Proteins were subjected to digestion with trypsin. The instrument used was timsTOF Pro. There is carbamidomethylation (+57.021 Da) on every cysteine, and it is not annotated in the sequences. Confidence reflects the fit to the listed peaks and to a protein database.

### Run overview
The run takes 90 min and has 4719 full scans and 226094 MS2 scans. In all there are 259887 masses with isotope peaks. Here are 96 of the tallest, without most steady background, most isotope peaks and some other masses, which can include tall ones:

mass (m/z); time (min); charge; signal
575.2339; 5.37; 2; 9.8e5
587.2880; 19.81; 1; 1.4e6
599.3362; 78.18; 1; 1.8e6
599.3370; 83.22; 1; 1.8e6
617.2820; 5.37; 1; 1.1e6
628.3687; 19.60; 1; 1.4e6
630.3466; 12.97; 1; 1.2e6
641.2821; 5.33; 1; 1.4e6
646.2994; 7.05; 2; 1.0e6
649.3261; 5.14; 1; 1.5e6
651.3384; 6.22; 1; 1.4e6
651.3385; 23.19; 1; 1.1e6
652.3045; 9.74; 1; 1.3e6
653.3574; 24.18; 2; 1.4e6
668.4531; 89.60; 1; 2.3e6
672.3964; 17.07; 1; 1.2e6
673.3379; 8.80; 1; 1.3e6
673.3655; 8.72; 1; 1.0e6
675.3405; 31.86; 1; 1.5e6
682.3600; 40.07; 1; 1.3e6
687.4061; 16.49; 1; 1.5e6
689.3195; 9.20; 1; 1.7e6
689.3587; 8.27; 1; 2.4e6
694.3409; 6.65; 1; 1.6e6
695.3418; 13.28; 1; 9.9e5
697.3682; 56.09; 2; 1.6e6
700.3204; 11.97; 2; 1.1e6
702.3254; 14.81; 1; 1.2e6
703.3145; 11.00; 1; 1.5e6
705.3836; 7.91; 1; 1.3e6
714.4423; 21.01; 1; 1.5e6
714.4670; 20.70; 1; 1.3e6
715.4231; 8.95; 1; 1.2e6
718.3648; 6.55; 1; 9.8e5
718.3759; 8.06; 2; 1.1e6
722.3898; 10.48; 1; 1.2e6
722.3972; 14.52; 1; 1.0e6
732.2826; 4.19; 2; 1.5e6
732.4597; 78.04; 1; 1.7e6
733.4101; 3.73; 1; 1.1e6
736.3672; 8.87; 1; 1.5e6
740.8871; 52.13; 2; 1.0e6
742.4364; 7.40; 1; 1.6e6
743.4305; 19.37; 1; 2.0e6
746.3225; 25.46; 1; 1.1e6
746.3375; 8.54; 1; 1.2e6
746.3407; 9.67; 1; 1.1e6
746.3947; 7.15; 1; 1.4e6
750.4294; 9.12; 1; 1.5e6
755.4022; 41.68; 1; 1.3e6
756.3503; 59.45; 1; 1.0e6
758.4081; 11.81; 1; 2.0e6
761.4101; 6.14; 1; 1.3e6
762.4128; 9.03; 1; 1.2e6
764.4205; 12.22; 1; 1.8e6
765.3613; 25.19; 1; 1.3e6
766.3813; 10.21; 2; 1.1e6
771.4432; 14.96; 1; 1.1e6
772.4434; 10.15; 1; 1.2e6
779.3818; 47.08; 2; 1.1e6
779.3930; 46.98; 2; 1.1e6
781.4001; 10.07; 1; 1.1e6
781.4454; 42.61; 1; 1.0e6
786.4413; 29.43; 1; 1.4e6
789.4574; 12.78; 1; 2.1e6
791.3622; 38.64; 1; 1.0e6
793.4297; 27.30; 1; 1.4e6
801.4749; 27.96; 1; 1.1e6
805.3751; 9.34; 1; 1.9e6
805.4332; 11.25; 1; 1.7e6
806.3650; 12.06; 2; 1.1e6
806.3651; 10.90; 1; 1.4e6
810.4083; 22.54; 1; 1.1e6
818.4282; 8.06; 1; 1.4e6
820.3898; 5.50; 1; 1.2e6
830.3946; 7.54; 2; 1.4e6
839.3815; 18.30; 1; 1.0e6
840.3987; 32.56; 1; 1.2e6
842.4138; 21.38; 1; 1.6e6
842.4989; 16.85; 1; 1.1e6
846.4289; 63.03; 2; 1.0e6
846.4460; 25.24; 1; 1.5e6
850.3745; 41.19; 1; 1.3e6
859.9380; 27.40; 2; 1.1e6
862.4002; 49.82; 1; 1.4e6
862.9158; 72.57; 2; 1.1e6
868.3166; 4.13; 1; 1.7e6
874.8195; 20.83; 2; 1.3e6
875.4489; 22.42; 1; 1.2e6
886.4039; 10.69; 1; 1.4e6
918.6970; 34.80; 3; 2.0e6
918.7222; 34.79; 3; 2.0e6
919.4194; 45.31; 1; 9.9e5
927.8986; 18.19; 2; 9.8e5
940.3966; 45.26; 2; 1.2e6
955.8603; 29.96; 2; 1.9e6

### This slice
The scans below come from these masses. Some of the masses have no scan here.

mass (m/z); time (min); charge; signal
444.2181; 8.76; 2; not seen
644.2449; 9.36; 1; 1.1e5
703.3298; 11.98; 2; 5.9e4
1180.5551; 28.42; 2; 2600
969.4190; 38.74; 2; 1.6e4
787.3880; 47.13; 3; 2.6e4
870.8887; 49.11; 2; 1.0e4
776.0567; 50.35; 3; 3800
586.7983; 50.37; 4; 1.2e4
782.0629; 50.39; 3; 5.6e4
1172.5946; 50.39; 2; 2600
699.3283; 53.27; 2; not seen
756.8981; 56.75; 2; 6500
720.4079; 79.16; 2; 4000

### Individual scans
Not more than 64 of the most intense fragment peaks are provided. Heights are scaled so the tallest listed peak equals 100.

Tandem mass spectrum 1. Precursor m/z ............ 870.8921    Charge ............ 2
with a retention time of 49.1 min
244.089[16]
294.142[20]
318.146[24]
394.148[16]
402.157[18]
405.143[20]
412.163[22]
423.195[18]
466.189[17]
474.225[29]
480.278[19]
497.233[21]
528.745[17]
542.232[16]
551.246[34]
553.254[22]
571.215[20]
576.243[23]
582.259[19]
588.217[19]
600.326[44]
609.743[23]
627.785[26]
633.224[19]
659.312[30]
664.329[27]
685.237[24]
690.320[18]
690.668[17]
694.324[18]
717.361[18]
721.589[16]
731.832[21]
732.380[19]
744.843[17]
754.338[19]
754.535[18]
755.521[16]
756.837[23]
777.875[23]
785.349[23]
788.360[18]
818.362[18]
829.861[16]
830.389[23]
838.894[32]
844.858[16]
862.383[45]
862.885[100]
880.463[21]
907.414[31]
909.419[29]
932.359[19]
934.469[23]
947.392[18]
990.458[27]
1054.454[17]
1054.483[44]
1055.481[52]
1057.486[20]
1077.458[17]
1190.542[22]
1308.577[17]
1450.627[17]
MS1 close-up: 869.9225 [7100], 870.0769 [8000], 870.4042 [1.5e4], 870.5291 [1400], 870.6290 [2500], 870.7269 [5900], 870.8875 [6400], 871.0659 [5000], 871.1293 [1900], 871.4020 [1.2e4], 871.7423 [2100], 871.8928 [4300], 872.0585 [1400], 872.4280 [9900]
Interpreted peaks: [(1055.481, "y8 isotope"), (862.383, "precursor-NH3^2+"), (1054.483, "y8"), (551.246, "y4"), (838.894, "precursor-CH4SO^2+"), (907.414, "y7"), (664.329, "y5"), (1190.542, "b10"), (571.215, "b5-NH3"), (1077.458, "b9")]
Top candidate: WGTQDVFQDIQEM(ox)K
Certainty: 70%

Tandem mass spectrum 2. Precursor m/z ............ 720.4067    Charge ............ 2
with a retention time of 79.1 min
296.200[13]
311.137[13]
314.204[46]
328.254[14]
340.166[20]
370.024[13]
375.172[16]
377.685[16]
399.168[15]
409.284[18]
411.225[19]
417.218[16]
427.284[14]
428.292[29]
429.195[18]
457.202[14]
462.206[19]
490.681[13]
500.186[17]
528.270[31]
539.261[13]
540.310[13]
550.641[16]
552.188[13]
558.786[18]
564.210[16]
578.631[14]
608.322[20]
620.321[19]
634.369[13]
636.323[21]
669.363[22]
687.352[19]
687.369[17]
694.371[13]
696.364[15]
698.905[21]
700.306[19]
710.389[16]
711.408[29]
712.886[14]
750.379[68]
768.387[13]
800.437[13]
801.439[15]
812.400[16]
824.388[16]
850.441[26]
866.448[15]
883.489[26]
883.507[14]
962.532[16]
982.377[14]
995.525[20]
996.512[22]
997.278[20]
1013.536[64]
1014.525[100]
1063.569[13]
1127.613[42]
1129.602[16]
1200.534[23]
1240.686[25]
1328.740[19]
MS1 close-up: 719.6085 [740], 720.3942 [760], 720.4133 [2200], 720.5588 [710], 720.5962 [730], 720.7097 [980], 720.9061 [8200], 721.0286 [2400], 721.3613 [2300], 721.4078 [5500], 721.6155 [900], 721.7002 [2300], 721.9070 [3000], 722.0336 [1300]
Interpreted peaks: none made
Top candidate: unidentified

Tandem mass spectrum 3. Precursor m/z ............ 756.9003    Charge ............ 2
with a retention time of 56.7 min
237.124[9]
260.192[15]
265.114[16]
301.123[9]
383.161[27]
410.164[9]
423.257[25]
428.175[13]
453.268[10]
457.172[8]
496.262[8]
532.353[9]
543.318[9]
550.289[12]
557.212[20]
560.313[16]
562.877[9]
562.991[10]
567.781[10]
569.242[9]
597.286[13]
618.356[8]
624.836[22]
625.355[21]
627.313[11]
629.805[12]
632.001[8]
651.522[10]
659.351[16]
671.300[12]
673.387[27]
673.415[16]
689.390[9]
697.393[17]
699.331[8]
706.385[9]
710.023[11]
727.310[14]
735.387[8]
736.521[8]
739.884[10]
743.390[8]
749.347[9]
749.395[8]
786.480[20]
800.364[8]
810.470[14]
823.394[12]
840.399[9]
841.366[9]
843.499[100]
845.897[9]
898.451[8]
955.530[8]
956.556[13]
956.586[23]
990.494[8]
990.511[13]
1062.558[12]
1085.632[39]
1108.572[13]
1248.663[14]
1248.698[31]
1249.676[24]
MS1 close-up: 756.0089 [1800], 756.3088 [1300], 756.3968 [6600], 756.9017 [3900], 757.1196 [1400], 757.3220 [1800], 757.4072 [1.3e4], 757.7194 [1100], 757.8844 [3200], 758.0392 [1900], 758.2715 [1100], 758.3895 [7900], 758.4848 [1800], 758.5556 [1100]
Interpreted peaks: [(843.499, "y7"), (1085.632, "y9"), (1248.698, "y10"), (423.257, "y3"), (956.586, "y8"), (624.836, "y10^2+"), (557.212, "b4"), (786.480, "y6"), (697.393, "y11-H2O^2+"), (265.114, "b2"), (560.313, "y4"), (673.415, "y5"), (260.192, "y2"), (727.310, "b6"), (428.175, "b3"), (627.313, "b10^2+"), (706.385, "y11^2+"), (237.124, "a2"), (543.318, "y9^2+"), (410.164, "b3-H2O"), (840.399, "b7"), (699.331, "a6")]
Top candidate: TYYELGILHYLK
Certainty: 99%

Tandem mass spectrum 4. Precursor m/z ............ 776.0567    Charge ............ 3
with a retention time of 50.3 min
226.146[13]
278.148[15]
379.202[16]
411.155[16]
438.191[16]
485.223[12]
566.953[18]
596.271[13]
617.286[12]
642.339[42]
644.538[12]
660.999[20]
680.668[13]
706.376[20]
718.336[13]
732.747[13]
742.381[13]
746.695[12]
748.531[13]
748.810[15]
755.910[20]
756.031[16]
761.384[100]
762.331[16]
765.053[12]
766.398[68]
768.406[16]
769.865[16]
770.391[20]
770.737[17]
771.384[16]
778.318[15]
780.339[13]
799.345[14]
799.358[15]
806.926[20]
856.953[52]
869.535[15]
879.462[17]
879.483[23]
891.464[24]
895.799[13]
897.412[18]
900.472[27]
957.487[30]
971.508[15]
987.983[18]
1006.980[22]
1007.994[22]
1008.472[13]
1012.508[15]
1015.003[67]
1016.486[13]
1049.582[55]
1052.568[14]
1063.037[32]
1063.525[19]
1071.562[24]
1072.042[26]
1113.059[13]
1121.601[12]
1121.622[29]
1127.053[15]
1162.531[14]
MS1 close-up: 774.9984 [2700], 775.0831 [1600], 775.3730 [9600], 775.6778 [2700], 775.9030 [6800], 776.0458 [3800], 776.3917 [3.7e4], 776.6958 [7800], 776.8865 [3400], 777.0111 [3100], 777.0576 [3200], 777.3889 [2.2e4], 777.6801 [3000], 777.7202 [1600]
Interpreted peaks: [(766.398, "y6"), (1015.003, "y18^2+"), (1049.582, "y9"), (856.953, "y15^2+"), (642.339, "y11^2+"), (1063.037, "y19-NH3^2+"), (957.487, "y17^2+"), (900.472, "y16^2+"), (891.464, "y16-H2O^2+"), (1071.562, "y19^2+"), (879.483, "y7"), (770.391, "precursor-NH3^3+"), (755.910, "y13^2+"), (706.376, "y12^2+"), (897.412, "b9-H2O"), (379.202, "y3"), (278.148, "y2"), (799.345, "b8-NH3"), (596.271, "b6-H2O"), (1016.486, "b19-NH3^2+"), (742.381, "y20^3+"), (1113.059, "y20^2+")]
Top candidate: TT(-h2o)LDNSTTVQYAGLLHHLTMK
Certainty: 55%
Not ruled out: T(-h2o)TLDNSTTVQYAGLLHHLTMK (30%)

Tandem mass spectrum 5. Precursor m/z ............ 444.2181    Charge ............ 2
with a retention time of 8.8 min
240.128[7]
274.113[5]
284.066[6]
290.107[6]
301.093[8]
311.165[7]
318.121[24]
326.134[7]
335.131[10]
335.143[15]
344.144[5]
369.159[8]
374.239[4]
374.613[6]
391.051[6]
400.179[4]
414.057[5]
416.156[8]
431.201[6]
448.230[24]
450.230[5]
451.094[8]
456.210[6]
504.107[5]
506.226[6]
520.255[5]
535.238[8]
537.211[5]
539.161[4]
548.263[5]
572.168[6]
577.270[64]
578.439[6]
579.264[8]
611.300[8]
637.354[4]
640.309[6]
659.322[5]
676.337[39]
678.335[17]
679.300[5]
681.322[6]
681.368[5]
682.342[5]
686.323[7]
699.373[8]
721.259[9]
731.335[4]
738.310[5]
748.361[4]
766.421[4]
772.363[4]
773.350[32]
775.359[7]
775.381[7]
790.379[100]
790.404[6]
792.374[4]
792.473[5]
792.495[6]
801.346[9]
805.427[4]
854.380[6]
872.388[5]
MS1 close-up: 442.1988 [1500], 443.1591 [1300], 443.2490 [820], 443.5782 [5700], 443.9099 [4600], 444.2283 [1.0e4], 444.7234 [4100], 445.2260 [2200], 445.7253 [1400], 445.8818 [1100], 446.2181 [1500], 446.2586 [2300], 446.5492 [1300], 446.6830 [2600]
Interpreted peaks: [(790.379, "y6"), (577.270, "y4"), (676.337, "y5"), (773.350, "y6-NH3"), (448.230, "y3"), (318.121, "y2-NH3"), (335.143, "y2"), (311.165, "b3"), (431.201, "y3-NH3"), (772.363, "y6-H2O")]
Top candidate: PNVELCR
Certainty: 99%

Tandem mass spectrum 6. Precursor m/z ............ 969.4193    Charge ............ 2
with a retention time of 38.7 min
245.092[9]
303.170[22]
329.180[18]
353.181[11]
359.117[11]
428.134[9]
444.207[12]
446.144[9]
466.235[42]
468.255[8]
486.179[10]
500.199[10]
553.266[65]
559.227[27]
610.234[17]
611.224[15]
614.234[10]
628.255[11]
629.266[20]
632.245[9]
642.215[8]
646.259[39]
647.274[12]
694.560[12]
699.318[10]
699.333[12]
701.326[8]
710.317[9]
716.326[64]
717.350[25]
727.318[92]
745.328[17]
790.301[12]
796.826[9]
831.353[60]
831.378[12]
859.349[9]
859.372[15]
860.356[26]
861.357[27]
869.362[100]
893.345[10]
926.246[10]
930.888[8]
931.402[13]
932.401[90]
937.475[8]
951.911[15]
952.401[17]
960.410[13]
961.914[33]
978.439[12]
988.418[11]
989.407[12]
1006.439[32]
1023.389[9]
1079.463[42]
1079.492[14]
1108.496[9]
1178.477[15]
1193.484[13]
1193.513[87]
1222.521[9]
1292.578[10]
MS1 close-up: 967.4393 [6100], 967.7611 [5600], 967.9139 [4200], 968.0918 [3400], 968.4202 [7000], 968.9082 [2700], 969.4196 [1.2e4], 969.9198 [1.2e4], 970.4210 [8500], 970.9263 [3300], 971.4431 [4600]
Interpreted peaks: [(869.362, "y14^2+"), (727.318, "b7-H2O"), (932.401, "y7"), (1193.513, "y9"), (553.266, "y4"), (716.326, "y5"), (831.353, "y6"), (1079.463, "y8"), (466.235, "y3"), (646.259, "b6"), (1006.439, "b9"), (559.227, "b5"), (860.356, "y14-H2O^2+"), (303.170, "y2"), (329.180, "b3"), (745.328, "b7"), (859.372, "b8"), (960.410, "precursor-H2O^2+"), (831.378, "a8"), (444.207, "b4"), (989.407, "b9-NH3"), (978.439, "a9"), (628.255, "b6-H2O"), (988.418, "b9-H2O"), (359.117, "int. QDD"), (1292.578, "y10"), (446.144, "int. QDDS"), (1222.521, "b11"), (796.826, "y13-NH3^2+")]
Top candidate: SIQDDSVNFTDYSYQR
Certainty: 99%

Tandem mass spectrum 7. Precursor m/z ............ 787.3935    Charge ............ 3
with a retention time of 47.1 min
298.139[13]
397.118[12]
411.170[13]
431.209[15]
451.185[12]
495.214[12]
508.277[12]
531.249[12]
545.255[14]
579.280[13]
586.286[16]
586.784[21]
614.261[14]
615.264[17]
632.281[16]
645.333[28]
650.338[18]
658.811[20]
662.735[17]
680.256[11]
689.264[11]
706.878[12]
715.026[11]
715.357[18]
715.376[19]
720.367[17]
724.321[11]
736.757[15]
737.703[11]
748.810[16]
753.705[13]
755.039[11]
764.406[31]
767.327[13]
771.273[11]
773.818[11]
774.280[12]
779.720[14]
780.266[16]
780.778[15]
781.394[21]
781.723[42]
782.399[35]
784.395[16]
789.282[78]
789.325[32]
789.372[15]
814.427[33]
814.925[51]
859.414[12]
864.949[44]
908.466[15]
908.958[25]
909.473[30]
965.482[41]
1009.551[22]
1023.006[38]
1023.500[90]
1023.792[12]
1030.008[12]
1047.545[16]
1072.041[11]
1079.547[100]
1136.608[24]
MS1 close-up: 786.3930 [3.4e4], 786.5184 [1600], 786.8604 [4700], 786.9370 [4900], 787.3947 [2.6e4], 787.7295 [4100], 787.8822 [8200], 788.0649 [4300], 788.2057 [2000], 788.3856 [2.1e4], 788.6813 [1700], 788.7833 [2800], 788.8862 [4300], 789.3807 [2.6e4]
Interpreted peaks: [(1079.547, "y19^2+"), (1023.500, "y18^2+ isotope"), (814.925, "y14^2+ isotope"), (864.949, "y15^2+"), (781.723, "precursor-NH3^3+"), (965.482, "y17^2+"), (1023.006, "y18^2+"), (782.399, "y6"), (814.427, "y14^2+"), (645.333, "y5"), (1136.608, "y10"), (781.394, "precursor-H2O^3+"), (650.338, "y11^2+"), (615.264, "b6-NH3"), (1047.545, "y19-CH4SO^2+"), (632.281, "b6"), (431.209, "b4"), (908.466, "y16^2+"), (545.255, "b5"), (614.261, "b6-H2O"), (508.277, "y4")]
Top candidate: TTLDNSTTVQYAGLLHHLTM(ox)K
Certainty: 99%

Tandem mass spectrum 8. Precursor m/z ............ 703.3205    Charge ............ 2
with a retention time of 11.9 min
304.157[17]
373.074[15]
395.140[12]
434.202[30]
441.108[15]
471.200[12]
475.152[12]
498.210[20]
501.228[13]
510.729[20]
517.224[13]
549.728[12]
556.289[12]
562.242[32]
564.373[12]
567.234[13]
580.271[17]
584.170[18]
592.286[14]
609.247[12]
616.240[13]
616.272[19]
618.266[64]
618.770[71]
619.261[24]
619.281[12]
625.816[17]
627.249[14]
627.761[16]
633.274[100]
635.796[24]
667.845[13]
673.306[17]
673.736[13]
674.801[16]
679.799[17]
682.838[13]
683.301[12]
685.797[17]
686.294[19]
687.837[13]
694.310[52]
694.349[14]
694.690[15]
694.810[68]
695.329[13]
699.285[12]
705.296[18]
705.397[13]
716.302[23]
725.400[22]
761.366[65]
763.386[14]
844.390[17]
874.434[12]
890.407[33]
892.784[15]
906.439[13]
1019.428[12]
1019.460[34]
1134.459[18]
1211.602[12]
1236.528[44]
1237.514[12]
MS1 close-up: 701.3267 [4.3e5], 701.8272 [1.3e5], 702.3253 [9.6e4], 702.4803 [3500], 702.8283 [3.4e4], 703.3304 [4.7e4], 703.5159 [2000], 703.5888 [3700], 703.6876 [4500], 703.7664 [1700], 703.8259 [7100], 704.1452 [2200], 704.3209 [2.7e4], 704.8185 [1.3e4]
Interpreted peaks: [(633.274, "y5"), (618.770, "y10^2+ isotope"), (694.810, "precursor-NH3^2+"), (761.366, "y6"), (618.266, "y10^2+"), (694.310, "precursor-H2O^2+"), (1019.460, "y8"), (890.407, "y7"), (562.242, "y4"), (498.210, "b5-H2O"), (1134.459, "y9"), (304.157, "y2"), (844.390, "b8"), (674.801, "y11^2+"), (627.249, "b6-H2O"), (501.228, "y8-H2O^2+"), (616.240, "y5-NH3")]
Top candidate: GLTDEEKAEEER
Certainty: 99%

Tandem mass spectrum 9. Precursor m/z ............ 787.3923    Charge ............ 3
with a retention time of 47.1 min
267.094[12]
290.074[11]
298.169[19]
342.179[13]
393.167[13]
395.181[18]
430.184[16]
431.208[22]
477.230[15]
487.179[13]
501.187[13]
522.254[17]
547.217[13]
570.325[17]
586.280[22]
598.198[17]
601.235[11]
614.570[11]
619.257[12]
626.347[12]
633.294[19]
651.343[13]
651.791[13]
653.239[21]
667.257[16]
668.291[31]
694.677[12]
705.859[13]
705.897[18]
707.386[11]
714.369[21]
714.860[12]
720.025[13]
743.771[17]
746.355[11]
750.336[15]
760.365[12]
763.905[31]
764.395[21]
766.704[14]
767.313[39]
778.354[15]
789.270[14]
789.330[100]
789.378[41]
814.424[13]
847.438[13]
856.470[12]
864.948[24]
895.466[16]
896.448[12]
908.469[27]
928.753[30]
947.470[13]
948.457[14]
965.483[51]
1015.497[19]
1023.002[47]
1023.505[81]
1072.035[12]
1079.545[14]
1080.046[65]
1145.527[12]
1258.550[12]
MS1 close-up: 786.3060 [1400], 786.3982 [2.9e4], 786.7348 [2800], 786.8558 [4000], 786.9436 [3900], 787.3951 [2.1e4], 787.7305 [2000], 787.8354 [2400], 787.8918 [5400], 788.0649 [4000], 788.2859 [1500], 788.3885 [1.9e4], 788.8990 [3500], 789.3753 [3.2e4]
Same precursor as scan 7 and at about the same time. The peaks in common include scan 7's b4, y14^2+, y15^2+, y16^2+, y17^2+, y18^2+ and y19^2+.
Interpreted peaks: [(1023.505, "y18^2+ isotope"), (965.483, "y17^2+"), (1023.002, "y18^2+"), (763.905, "y13^2+"), (908.469, "y16^2+"), (864.948, "y15^2+"), (431.208, "b4"), (714.369, "y12^2+"), (298.169, "b3-H2O"), (895.466, "y7"), (1079.545, "y19^2+"), (814.424, "y14^2+"), (720.025, "y19^3+"), (705.859, "y12-NH3^2+")]
Top candidate: TTLDNSTTVQYAGLLHHLTM(ox)K
Certainty: 90%

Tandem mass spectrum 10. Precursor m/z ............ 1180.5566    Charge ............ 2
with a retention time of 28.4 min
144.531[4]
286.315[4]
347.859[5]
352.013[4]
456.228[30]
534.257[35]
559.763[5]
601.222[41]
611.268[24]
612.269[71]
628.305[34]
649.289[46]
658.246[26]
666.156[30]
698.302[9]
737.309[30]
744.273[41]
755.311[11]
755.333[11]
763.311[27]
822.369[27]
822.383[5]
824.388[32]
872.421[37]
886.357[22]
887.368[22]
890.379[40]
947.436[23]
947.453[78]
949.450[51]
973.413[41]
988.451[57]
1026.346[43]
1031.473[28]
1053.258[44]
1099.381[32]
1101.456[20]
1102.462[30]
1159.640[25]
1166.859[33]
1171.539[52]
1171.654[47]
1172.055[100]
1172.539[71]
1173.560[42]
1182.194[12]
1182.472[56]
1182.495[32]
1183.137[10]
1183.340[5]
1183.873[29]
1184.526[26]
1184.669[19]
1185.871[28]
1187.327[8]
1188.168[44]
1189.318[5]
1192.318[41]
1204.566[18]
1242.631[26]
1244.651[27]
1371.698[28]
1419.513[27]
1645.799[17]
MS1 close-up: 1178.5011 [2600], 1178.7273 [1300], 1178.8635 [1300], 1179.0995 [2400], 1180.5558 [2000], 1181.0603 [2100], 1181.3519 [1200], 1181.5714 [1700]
Interpreted peaks: [(1172.055, "precursor-NH3^2+"), (947.453, "y9"), (649.289, "y6"), (973.413, "b10-NH3"), (872.421, "y8-H2O"), (534.257, "y5"), (628.305, "b6"), (1242.631, "y12"), (611.268, "b6-NH3"), (1101.456, "b11-NH3"), (1645.799, "y16"), (755.333, "b8-NH3"), (698.302, "b7-NH3")]
Top candidate: QVGTNQSGMSQPVVGQLDSQSGR
Certainty: 90%

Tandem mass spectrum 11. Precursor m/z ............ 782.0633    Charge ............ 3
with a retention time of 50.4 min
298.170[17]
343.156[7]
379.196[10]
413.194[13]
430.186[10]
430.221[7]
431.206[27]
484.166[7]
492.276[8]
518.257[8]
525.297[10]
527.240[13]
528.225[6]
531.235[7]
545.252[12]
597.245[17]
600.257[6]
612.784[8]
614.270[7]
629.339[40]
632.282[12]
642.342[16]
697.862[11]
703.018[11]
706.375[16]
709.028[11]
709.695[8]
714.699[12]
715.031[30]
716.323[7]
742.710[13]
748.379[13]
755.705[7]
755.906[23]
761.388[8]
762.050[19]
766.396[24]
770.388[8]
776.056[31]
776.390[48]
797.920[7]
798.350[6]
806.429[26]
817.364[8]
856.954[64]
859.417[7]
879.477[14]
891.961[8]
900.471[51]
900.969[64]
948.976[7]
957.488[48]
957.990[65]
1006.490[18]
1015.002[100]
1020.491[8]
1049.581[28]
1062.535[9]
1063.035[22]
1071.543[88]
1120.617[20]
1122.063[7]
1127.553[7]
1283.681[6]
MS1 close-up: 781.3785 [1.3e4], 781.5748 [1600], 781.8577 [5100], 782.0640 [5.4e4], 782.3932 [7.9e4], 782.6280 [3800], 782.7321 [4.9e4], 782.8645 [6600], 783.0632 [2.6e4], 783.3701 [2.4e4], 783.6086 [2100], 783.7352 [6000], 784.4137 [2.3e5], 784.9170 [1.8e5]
Against scan 9, this peptide measures about 15.99 Da lighter. The peaks in common include that scan's b4. Moved by the same mass, divided by the ion's charge: scan 9's y7 to 879.477, y12^2+ to 706.375, y13^2+ to 755.906, y14^2+ to 806.429, y15^2+ to 856.954.
Interpreted peaks: [(1015.002, "y18^2+"), (1071.543, "y19^2+"), (957.990, "y17^2+ isotope"), (900.969, "y16^2+ isotope"), (856.954, "y15^2+"), (900.471, "y16^2+"), (957.488, "y17^2+"), (776.390, "precursor-NH3^3+"), (629.339, "y5"), (776.056, "precursor-H2O^3+"), (715.031, "y19^3+ isotope"), (1049.581, "y9"), (431.206, "b4"), (806.429, "y14^2+"), (766.396, "y6"), (755.906, "y13^2+"), (1063.035, "y19-NH3^2+"), (1120.617, "y10"), (1006.490, "y18-NH3^2+"), (298.170, "b3-H2O"), (706.375, "y12^2+"), (642.342, "y11^2+"), (879.477, "y7"), (527.240, "b5-H2O"), (748.379, "y6-H2O"), (413.194, "b4-H2O"), (714.699, "y19^3+"), (545.252, "b5"), (632.282, "b6"), (697.862, "y12-NH3^2+"), (379.196, "y3"), (430.186, "int. LDNS"), (525.297, "y9^2+"), (1062.535, "y19-H2O^2+"), (891.961, "y16-NH3^2+"), (492.276, "y4"), (614.270, "b6-H2O"), (948.976, "y17-NH3^2+"), (343.156, "int. LDN"), (1122.063, "y20^2+"), (797.920, "y14-NH3^2+"), (528.225, "b5-NH3"), (1283.681, "y11")]
Top candidate: TTLDNSTTVQYAGLLHHLTMK
Certainty: 99%

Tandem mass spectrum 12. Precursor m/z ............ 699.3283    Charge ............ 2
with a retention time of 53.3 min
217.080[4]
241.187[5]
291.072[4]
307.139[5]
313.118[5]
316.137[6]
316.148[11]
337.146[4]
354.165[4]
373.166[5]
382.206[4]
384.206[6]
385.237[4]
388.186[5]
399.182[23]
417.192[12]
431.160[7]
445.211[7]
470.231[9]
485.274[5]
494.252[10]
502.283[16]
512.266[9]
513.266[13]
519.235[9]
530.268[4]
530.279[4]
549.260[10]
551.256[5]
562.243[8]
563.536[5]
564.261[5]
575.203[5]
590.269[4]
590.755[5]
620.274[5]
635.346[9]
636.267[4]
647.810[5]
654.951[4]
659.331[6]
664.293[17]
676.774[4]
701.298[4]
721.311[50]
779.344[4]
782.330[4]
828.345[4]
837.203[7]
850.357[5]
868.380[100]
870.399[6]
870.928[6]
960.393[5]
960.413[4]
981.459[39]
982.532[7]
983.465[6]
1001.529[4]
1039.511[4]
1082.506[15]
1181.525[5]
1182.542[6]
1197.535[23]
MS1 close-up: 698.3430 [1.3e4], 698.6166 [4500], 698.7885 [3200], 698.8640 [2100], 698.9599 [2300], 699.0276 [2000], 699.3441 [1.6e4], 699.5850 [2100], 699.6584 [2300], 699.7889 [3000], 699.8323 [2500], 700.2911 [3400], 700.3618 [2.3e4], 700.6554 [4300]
Interpreted peaks: [(868.380, "y7"), (981.459, "y8"), (1197.535, "y10"), (399.182, "b4-H2O"), (502.283, "a5"), (1082.506, "y9"), (417.192, "b4"), (316.148, "b3"), (494.252, "y4"), (512.266, "b5-H2O"), (850.357, "y7-H2O"), (530.279, "b5"), (217.080, "int. N(deam)T")]
Top candidate: TVN(deam)TIMENQYAL
Certainty: 65%

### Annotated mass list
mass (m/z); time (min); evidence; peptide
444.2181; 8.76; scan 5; PNVELCR
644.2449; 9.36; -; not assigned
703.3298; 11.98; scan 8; GLTDEEKAEEER
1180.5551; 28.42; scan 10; QVGTNQSGMSQPVVGQLDSQSGR
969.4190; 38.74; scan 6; SIQDDSVNFTDYSYQR
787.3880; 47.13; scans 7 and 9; TTLDNSTTVQYAGLLHHLTM(ox)K
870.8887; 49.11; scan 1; WGTQDVFQDIQEM(ox)K (uncertain)
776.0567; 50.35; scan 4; TT(-h2o)LDNSTTVQYAGLLHHLTMK (site uncertain)
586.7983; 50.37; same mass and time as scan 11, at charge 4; TTLDNSTTVQYAGLLHHLTMK
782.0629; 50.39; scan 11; TTLDNSTTVQYAGLLHHLTMK
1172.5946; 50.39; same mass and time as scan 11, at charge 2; TTLDNSTTVQYAGLLHHLTMK
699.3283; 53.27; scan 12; TVN(deam)TIMENQYAL (uncertain)
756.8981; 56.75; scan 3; TYYELGILHYLK
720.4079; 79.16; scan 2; not assigned